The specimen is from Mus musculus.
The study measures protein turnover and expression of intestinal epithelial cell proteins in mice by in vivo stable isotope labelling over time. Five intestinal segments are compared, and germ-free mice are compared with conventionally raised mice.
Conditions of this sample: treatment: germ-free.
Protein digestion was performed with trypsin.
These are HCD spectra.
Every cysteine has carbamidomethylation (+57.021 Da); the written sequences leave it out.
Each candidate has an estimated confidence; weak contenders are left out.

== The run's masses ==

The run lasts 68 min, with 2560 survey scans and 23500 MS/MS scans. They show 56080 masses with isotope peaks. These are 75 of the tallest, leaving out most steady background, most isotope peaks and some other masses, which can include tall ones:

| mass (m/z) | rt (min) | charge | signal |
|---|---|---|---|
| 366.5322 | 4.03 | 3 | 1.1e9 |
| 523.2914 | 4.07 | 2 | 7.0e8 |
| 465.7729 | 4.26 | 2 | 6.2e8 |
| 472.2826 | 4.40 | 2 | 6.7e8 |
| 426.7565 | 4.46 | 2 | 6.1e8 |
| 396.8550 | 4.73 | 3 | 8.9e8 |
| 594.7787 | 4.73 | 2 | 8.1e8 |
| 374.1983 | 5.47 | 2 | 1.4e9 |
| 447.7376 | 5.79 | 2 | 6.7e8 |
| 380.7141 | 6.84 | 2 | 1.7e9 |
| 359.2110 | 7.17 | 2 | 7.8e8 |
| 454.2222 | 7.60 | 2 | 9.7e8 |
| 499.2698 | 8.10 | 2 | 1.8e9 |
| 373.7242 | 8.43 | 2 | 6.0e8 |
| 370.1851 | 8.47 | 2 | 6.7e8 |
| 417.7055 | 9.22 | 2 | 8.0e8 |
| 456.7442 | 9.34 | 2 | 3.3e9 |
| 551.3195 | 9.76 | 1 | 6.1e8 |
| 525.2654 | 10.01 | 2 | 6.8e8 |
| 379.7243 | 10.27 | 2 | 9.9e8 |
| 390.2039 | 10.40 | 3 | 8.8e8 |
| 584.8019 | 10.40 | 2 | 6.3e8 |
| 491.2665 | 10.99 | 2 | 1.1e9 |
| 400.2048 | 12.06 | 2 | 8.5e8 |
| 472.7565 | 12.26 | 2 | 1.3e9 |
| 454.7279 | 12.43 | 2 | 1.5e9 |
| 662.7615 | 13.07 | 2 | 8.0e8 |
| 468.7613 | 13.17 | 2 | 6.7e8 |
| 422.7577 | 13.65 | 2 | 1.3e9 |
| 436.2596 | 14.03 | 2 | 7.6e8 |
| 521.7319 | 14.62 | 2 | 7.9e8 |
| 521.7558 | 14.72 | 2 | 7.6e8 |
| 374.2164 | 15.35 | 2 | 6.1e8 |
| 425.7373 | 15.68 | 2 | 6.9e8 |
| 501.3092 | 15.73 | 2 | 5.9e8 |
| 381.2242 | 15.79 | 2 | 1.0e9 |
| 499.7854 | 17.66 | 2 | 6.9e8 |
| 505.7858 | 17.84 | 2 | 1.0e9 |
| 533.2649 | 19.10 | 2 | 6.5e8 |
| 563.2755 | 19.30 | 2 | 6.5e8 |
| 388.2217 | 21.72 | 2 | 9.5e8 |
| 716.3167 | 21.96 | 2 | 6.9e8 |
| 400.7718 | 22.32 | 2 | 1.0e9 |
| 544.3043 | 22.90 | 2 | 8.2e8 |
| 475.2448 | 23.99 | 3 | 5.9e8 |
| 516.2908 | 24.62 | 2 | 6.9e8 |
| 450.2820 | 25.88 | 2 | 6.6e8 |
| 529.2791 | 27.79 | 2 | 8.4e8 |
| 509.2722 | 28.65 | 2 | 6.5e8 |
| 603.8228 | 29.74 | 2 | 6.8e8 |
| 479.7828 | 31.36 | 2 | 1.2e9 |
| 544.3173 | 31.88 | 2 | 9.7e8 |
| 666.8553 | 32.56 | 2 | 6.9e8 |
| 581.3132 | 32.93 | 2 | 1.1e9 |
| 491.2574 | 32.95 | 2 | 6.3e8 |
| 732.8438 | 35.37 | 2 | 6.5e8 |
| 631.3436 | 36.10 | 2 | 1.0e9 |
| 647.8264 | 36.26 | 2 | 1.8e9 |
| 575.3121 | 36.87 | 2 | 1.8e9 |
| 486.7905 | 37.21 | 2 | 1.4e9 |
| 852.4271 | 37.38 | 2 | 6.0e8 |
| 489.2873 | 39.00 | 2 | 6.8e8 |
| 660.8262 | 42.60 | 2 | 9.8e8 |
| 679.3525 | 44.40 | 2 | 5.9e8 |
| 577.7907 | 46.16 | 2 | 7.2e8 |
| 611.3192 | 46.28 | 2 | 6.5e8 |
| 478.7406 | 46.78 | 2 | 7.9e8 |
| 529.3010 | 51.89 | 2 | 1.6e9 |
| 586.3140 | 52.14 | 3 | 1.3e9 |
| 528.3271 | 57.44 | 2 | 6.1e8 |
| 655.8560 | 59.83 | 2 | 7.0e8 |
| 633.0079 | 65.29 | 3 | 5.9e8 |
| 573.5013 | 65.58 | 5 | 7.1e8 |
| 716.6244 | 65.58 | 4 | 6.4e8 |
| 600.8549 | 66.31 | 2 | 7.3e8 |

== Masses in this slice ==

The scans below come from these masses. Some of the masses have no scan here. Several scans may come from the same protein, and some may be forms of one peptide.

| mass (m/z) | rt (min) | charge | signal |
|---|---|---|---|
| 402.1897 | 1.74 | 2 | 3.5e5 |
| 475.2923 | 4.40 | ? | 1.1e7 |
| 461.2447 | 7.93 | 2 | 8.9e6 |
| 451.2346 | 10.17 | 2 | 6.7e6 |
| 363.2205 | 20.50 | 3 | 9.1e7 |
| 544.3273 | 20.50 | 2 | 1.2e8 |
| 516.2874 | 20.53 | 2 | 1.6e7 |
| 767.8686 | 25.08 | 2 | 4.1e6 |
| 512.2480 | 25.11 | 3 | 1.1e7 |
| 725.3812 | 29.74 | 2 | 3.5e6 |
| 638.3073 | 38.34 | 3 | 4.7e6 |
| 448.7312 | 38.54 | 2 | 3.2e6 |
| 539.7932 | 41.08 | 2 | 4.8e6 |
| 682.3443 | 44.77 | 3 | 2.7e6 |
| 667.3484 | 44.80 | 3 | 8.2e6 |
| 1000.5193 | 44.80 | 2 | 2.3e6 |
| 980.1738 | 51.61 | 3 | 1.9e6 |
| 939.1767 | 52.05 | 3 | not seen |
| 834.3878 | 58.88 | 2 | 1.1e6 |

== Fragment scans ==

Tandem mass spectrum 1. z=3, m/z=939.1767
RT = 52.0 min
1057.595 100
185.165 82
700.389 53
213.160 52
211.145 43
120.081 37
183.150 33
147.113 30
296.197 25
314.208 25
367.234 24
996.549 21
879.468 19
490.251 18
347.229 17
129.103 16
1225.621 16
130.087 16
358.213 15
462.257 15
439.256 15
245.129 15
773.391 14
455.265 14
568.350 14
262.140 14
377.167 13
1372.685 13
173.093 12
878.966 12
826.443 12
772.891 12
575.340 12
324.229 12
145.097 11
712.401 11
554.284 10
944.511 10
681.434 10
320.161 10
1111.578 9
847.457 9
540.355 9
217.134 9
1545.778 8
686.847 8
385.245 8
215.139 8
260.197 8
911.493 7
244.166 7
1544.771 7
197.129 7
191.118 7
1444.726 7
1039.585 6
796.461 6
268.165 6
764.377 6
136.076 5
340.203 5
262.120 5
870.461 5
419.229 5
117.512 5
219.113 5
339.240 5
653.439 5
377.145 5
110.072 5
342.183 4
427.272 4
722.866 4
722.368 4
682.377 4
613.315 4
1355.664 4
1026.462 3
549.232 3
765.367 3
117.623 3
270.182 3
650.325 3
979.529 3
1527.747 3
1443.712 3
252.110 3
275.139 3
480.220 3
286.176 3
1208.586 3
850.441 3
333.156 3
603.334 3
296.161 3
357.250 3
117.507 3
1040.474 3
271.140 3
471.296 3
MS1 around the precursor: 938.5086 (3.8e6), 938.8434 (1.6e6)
Leading candidate: unknown

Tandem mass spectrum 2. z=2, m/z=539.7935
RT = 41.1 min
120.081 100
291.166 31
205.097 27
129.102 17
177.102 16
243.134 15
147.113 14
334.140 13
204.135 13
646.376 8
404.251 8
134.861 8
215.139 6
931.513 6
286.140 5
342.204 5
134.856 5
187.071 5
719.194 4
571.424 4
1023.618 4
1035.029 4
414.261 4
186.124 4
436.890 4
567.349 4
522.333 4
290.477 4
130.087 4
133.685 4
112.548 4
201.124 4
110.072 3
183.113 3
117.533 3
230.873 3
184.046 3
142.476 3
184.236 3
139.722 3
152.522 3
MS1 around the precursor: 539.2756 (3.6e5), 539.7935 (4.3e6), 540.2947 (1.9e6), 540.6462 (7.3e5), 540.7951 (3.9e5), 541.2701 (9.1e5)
Leading candidate: FGEVLEISGK (high)
Protein: Phosducin-like protein 3 (Pdcl3, Q8BVF2)
Peak labels: 120.081 -> F immonium; 291.166 -> y3; 205.097 -> b2; 129.102 -> y1-H2O; 177.102 -> a2; 243.134 -> LE internal; 147.113 -> y1; 334.140 -> b3; 204.135 -> y2; 646.376 -> y6; 404.251 -> y4; 215.139 -> LE-CO internal; 931.513 -> y9; 286.140 -> GEV internal; 342.204 -> EVL internal; 187.071 -> GE internal; 186.124 -> y2-H2O; 130.087 -> y1-NH3; 201.124 -> IS internal; 183.113 -> IS-H2O internal

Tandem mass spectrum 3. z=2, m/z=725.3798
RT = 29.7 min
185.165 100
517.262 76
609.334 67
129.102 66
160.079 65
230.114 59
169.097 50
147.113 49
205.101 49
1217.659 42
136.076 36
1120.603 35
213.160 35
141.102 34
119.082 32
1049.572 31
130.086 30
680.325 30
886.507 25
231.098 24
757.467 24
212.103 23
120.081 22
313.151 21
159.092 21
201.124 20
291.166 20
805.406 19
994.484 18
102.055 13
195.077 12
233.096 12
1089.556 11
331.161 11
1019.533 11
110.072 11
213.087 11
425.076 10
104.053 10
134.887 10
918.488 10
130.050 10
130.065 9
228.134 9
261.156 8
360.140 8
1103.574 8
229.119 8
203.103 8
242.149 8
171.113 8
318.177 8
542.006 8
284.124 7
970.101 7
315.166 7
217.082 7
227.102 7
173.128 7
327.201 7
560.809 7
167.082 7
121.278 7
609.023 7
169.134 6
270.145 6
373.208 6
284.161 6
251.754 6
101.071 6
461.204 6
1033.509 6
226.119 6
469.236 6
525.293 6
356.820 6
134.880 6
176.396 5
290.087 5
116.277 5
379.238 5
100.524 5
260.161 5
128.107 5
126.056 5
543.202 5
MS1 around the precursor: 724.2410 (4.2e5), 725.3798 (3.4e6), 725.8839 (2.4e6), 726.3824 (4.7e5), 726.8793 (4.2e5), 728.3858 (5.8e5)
Leading candidate: MTPAYEIRAVGNK (high)
Protein: ATP-dependent RNA helicase A (Dhx9, O70133)
Peak labels: 517.262 -> b9²⁺; 609.334 -> y11²⁺; 129.102 -> y1-H2O; 147.113 -> y1; 205.101 -> a2; 1217.659 -> y11; 136.076 -> Y immonium; 1120.603 -> y10; 1049.572 -> y9; 130.086 -> y1-NH3; 886.507 -> y8; 757.467 -> y7; 102.055 -> E immonium; 233.096 -> b2; 104.053 -> M immonium; 228.134 -> AVG internal; 261.156 -> y2; 1103.574 -> y10-NH3; 318.177 -> y3; 560.809 -> y10²⁺; 270.145 -> TPA internal; 461.204 -> PAYE internal; 1033.509 -> b9; 525.293 -> y9²⁺; 379.238 -> y7²⁺
Likely co-fragmented peptide: TQTVTISDTANAVK, 2+, precursor 724.88. Ions: 230.114 -> b2; 331.161 -> b3; 805.406 -> y8; 918.488 -> y9; 1019.533 -> y10

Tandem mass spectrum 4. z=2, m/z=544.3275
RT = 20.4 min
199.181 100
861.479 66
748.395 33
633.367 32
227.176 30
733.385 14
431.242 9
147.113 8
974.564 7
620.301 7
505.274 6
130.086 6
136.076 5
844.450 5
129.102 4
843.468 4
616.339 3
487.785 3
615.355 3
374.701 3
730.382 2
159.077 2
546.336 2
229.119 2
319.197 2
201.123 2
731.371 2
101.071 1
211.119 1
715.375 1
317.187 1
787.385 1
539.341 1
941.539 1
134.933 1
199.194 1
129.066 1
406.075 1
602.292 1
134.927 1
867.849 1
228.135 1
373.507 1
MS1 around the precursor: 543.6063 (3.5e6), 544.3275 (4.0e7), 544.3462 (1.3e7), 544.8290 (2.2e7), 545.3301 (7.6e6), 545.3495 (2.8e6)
Leading candidate: LILDSARATK (high)
Protein: Transketolase (Tkt, P40142)
Peak labels: 199.181 -> a2; 861.479 -> y8; 748.395 -> y7; 633.367 -> y6; 227.176 -> b2; 431.242 -> y8²⁺; 147.113 -> y1; 974.564 -> y9; 130.086 -> y1-NH3; 844.450 -> y8-NH3; 129.102 -> y1-H2O; 843.468 -> y8-H2O; 616.339 -> y6-NH3; 487.785 -> y9²⁺; 615.355 -> y6-H2O; 374.701 -> y7²⁺; 730.382 -> y7-H2O; 159.077 -> SA internal; 546.336 -> y5; 229.119 -> LD internal; 319.197 -> y3; 201.123 -> LD-CO internal; 731.371 -> y7-NH3; 317.187 -> y6²⁺; 941.539 -> b9

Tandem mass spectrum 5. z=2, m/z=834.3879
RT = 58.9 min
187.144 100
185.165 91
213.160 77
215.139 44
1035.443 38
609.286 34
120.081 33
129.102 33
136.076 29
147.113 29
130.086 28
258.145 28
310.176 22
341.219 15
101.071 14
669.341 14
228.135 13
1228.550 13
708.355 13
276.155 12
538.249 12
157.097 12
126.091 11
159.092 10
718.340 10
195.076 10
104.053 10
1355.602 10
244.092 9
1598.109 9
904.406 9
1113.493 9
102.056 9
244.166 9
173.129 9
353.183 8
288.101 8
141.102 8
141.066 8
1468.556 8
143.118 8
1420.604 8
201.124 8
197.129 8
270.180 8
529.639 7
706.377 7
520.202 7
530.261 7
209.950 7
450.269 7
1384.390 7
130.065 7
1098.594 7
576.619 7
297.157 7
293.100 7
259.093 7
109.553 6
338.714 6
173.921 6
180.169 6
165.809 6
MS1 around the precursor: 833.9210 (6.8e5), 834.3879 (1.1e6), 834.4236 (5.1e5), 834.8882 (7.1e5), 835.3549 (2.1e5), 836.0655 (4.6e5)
Leading candidate: TLSSMIMADTSGYYK (high)
Protein: Annexin A8 (Anxa8, O35640)
Peak labels: 187.144 -> a2; 215.139 -> b2; 1035.443 -> y9; 129.102 -> y1-H2O; 136.076 -> Y immonium; 147.113 -> y1; 130.086 -> y1-NH3; 310.176 -> y2; 718.340 -> y6; 104.053 -> M immonium; 904.406 -> y8; 197.129 -> b2-H2O; 530.261 -> y4

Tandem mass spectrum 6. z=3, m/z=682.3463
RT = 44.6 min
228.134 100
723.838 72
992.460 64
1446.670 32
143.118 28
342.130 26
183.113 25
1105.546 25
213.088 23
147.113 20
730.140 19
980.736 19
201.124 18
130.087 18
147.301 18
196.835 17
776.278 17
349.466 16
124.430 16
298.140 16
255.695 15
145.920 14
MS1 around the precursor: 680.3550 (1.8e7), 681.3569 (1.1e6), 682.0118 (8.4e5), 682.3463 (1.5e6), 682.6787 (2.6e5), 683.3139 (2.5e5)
Leading candidate: INVTGIPDELSEEQTRDK selected as M+1 (fairly high)
Protein: N-myc-interactor (Nmi, O35309)
Peak labels: 228.134 -> b2; 723.838 -> y12²⁺; 992.460 -> y8; 1446.670 -> y12; 342.130 -> PDE internal; 183.113 -> VT-H2O internal; 1105.546 -> y9; 213.088 -> PD internal; 147.113 -> y1; 201.124 -> VT internal; 130.087 -> y1-NH3

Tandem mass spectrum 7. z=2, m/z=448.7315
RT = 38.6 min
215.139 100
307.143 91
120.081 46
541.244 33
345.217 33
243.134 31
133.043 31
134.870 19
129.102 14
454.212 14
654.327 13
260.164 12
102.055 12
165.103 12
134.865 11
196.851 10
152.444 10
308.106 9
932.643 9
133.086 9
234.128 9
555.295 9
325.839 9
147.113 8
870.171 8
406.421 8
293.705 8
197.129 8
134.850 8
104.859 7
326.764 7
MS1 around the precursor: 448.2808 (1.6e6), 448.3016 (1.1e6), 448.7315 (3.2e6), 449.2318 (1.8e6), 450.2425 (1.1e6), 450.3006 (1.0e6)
Leading candidate: LELSFCK (high)
Protein: N-myc-interactor (Nmi, O35309)
Peak labels: 215.139 -> a2; 307.143 -> y2; 120.081 -> F immonium; 541.244 -> y4; 243.134 -> b2; 133.043 -> C(cam) immonium; 129.102 -> y1-H2O; 454.212 -> y3; 654.327 -> y5; 102.055 -> E immonium; 308.106 -> FC internal; 147.113 -> y1

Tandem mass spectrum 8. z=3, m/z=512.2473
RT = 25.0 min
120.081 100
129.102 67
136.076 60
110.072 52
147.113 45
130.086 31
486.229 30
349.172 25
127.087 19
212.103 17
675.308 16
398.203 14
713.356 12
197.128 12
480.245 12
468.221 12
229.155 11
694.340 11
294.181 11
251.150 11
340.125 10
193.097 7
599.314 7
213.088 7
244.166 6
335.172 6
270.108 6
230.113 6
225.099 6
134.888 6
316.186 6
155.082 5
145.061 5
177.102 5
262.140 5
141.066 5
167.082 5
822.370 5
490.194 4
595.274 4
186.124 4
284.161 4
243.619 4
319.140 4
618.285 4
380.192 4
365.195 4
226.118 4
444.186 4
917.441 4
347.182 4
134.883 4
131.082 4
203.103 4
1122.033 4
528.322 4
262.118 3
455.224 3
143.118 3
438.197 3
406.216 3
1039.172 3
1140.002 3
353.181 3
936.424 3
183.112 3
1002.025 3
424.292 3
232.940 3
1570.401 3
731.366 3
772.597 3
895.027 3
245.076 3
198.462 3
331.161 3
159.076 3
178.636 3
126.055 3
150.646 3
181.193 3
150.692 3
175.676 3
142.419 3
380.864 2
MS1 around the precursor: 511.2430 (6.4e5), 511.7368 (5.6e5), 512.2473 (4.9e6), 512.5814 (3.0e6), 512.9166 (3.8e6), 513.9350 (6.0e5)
Leading candidate: KGPN(+0.98)GYGFNLHSDK (fairly high)
Protein: Na(+)/H(+) exchange regulatory cofactor NHE-RF1 (Nherf1, P70441)
Peak labels: 120.081 -> F immonium; 129.102 -> y1-H2O; 136.076 -> Y immonium; 110.072 -> H immonium; 147.113 -> y1; 130.086 -> y1-NH3; 486.229 -> y4; 349.172 -> y3; 127.087 -> GP-CO internal; 675.308 -> b7; 398.203 -> b4; 713.356 -> y6; 468.221 -> y4-H2O; 251.150 -> LH internal; 340.125 -> HSD internal; 599.314 -> y5; 213.088 -> PN(+0.98) internal; 270.108 -> GPN(+0.98) internal; 225.099 -> HS internal; 155.082 -> GP internal; 262.140 -> y2; 822.370 -> b8; 490.194 -> PN(+0.98)GYG internal; 186.124 -> b2; 243.619 -> y4²⁺; 319.140 -> GFN internal; 618.285 -> b6; 380.192 -> b4-H2O; 365.195 -> NLH internal; 917.441 -> y8; 262.118 -> FN internal; 455.224 -> b5; 438.197 -> b5-NH3; 936.424 -> b9; 331.161 -> y3-H2O

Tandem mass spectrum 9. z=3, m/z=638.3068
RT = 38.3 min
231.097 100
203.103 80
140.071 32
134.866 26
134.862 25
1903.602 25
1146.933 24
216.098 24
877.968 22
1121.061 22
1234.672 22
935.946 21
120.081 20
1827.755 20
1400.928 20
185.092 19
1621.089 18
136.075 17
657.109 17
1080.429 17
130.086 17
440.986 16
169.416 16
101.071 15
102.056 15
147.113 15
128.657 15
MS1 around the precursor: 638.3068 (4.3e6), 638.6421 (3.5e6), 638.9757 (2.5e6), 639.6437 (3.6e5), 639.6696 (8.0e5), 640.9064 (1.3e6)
Leading candidate: unassigned

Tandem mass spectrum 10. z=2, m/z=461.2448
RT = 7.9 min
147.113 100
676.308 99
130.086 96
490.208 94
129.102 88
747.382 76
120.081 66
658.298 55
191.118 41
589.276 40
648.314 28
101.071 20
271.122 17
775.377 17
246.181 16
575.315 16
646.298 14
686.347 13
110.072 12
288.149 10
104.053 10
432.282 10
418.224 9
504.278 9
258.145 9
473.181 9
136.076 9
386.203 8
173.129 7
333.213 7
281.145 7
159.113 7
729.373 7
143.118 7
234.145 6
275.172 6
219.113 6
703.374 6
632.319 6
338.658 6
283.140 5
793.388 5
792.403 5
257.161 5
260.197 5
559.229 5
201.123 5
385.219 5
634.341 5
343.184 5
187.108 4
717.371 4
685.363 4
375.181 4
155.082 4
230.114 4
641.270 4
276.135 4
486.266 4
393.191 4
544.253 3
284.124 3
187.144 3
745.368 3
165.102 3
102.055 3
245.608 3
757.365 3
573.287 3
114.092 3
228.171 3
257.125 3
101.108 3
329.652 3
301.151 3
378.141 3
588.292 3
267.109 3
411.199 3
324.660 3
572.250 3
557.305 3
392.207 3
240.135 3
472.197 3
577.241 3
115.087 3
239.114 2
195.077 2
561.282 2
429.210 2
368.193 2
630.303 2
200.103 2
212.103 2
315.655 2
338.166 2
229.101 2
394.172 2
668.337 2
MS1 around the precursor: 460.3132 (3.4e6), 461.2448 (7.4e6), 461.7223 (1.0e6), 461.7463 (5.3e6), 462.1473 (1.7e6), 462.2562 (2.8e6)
Leading candidate: MRSDVSVK (high)
Protein: Arfaptin-1 (Arfip1, G5E8V9)
Peak labels: 147.113 -> y1; 676.308 -> b6; 130.086 -> y1-NH3; 490.208 -> b4; 129.102 -> y1-H2O; 747.382 -> a7; 658.298 -> b6-H2O; 589.276 -> b5; 648.314 -> a6; 271.122 -> b2-NH3; 775.377 -> b7; 246.181 -> y2; 288.149 -> b2; 104.053 -> M immonium; 432.282 -> y4; 473.181 -> b4-NH3; 333.213 -> y3; 159.113 -> VS-CO internal; 338.658 -> b6²⁺; 634.341 -> y6; 187.108 -> VS internal; 375.181 -> b3; 245.608 -> b4²⁺; 757.365 -> b7-H2O; 228.171 -> y2-H2O; 101.108 -> K immonium; 329.652 -> b6-H2O²⁺; 572.250 -> b5-NH3; 472.197 -> b4-H2O; 561.282 -> a5

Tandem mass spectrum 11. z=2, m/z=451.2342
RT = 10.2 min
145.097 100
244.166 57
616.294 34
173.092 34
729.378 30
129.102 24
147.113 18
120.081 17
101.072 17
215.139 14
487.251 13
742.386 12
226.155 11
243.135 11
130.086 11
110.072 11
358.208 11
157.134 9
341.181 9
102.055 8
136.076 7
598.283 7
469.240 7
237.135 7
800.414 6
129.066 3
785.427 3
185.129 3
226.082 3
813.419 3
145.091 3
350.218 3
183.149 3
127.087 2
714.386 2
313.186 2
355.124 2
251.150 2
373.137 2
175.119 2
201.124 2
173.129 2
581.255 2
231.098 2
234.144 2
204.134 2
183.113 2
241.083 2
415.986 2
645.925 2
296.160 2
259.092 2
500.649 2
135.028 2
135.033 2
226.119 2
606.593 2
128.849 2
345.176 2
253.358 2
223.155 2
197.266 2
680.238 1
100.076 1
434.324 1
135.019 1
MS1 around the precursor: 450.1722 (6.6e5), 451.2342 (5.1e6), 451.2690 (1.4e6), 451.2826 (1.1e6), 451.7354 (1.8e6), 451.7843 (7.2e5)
Leading candidate: TALEENPK (high)
Protein: Phosducin-like protein 3 (Pdcl3, Q8BVF2)
Peak labels: 145.097 -> a2; 244.166 -> y2; 616.294 -> y5; 173.092 -> b2; 729.378 -> y6; 129.102 -> y1-H2O; 147.113 -> y1; 215.139 -> LE-CO internal; 487.251 -> y4; 226.155 -> y2-H2O; 243.135 -> LE internal; 130.086 -> y1-NH3; 358.208 -> y3; 157.134 -> AL-CO internal; 341.181 -> y3-NH3; 102.055 -> E immonium; 598.283 -> y5-H2O; 469.240 -> y4-H2O; 800.414 -> y7; 185.129 -> AL internal; 355.124 -> EEN-H2O internal; 373.137 -> EEN internal; 231.098 -> EE-CO internal; 241.083 -> EE-H2O internal; 259.092 -> EE internal

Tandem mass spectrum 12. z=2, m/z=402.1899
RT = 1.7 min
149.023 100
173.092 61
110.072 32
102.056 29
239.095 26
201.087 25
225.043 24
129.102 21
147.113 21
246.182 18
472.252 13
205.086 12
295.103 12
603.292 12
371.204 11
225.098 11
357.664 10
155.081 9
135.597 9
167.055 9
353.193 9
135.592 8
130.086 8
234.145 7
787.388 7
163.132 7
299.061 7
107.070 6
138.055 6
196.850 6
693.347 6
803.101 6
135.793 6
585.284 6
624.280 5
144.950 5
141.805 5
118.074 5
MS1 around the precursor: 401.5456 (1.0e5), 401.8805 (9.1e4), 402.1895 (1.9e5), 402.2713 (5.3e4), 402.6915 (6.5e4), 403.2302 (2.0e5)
Leading candidate: AEMTHSK (high)
Protein: Epithelial cell adhesion molecule (Epcam, Q99JW5)
Peak labels: 173.092 -> a2; 110.072 -> H immonium; 102.056 -> E immonium; 201.087 -> b2; 129.102 -> y1-H2O; 147.113 -> y1; 472.252 -> y4; 603.292 -> y5; 371.204 -> y3; 357.664 -> y6-H2O²⁺; 353.193 -> y3-H2O; 130.086 -> y1-NH3; 234.145 -> y2; 585.284 -> y5-H2O

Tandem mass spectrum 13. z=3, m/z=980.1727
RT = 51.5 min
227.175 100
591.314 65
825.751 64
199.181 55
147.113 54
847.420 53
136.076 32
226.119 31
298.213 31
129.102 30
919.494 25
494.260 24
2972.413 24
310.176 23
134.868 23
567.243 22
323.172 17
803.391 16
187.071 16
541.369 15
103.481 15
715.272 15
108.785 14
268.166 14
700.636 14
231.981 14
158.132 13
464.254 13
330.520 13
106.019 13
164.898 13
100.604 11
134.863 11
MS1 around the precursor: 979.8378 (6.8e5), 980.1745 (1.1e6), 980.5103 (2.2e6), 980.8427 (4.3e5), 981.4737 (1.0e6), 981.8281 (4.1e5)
Leading candidate: ILATPPQEDAPSVDIANIRM(+15.99)PTPPSYK selected as M+1 (low)
Protein: Transketolase (Tkt, P40142), if the peptide is right
Peak labels: 227.175 -> b2; 591.314 -> y5; 199.181 -> a2; 147.113 -> y1; 136.076 -> Y immonium; 226.119 -> PQ internal; 298.213 -> b3; 129.102 -> y1-H2O; 494.260 -> y4; 310.176 -> y2; 567.243 -> PPQED internal; 323.172 -> PPQ internal; 187.071 -> DA internal

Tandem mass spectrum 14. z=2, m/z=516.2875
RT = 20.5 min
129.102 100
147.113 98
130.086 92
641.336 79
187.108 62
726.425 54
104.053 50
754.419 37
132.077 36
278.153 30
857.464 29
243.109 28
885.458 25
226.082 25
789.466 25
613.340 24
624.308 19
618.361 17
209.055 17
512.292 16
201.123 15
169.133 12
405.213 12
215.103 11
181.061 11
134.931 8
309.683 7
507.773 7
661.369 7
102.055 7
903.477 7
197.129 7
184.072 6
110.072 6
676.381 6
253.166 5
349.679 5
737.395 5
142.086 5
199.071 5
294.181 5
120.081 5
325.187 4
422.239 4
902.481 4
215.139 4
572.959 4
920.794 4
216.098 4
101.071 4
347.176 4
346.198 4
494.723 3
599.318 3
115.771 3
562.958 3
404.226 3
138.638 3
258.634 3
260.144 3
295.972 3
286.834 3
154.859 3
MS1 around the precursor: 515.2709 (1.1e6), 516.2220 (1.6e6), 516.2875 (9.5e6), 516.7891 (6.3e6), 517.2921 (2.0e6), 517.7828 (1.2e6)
Leading candidate: NQLREIMK (high)
Protein: Annexin A8 (Anxa8, O35640)
Peak labels: 129.102 -> y1-H2O; 147.113 -> y1; 130.086 -> y1-NH3; 641.336 -> b5; 726.425 -> a6; 104.053 -> M immonium; 754.419 -> b6; 278.153 -> y2; 857.464 -> a7; 243.109 -> b2; 885.458 -> b7; 226.082 -> b2-NH3; 789.466 -> y6; 613.340 -> a5; 624.308 -> b5-NH3; 512.292 -> b4; 507.773 -> p-NH3²⁺; 102.055 -> E immonium; 676.381 -> y5; 737.395 -> b6-NH3; 101.071 -> Q immonium; 260.144 -> y2-H2O

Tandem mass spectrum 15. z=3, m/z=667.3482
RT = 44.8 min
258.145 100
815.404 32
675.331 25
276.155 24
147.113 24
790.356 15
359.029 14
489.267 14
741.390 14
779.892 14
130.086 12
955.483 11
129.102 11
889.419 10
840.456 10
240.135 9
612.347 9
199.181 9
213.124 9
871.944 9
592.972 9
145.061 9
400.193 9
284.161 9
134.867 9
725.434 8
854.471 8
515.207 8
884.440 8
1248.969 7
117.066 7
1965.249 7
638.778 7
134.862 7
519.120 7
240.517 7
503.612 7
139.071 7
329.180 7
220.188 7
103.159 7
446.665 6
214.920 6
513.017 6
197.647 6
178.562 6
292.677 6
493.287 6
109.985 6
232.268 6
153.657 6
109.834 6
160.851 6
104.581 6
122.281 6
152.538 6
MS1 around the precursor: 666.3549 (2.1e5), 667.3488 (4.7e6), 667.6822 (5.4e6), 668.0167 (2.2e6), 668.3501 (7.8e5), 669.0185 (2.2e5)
Leading candidate: SGLLAGDRLVEVN(+0.98)GENVEK (high)
Protein: Na(+)/H(+) exchange regulatory cofactor NHE-RF1 (Nherf1, P70441)
Peak labels: 258.145 -> b3; 815.404 -> y15²⁺; 675.331 -> y6; 276.155 -> y2; 147.113 -> y1; 790.356 -> y7; 489.267 -> y4; 779.892 -> y14²⁺; 130.086 -> y1-NH3; 129.102 -> y1-H2O; 889.419 -> y8; 240.135 -> b3-H2O; 871.944 -> y16²⁺; 145.061 -> b2; 400.193 -> AGDR internal; 117.066 -> a2

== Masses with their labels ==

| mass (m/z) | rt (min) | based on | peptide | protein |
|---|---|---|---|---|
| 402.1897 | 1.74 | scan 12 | AEMTHSK | Epcam |
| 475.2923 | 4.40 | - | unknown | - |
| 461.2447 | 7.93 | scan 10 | MRSDVSVK | Arfip1 |
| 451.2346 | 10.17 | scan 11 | TALEENPK | Pdcl3 |
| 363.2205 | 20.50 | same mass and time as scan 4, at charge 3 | LILDSARATK | Tkt |
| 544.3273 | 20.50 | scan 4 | LILDSARATK | Tkt |
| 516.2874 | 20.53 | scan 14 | NQLREIMK | Anxa8 |
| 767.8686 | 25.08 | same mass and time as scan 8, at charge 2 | KGPN(+0.98)GYGFNLHSDK | Nherf1 |
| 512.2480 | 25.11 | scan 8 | KGPN(+0.98)GYGFNLHSDK | Nherf1 |
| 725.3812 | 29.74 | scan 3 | MTPAYEIRAVGNK | Dhx9 |
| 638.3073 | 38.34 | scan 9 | unknown | - |
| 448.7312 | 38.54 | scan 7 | LELSFCK | Nmi |
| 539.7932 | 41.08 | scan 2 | FGEVLEISGK | Pdcl3 |
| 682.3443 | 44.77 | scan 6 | INVTGIPDELSEEQTRDK selected as M+1 | Nmi |
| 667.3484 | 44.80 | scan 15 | SGLLAGDRLVEVN(+0.98)GENVEK | Nherf1 |
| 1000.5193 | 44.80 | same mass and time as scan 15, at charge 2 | SGLLAGDRLVEVN(+0.98)GENVEK | Nherf1 |
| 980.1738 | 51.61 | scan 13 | ILATPPQEDAPSVDIANIRM(+15.99)PTPPSYK selected as M+1 (uncertain) | Tkt, if the peptide is right |
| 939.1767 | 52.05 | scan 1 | unknown | - |
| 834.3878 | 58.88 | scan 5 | TLSSMIMADTSGYYK | Anxa8 |

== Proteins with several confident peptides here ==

- Scans 2 and 11: 2 peptides of Phosducin-like protein 3 (Pdcl3, Q8BVF2). These scans cover residues 92-101 and 207-214 of its 240 residues.
- Scans 5 and 14: 2 peptides of Annexin A8 (Anxa8, O35640). These scans cover residues 126-133 and 302-316 of its 327 residues.
- Scans 6 and 7: 2 peptides of N-myc-interactor (Nmi, O35309). These scans cover residues 160-184 of its 314 residues.
- Scans 8 and 15: 2 peptides of Na(+)/H(+) exchange regulatory cofactor NHE-RF1 (Nherf1, P70441). These scans cover residues 51-69 and 154-167 of its 355 residues.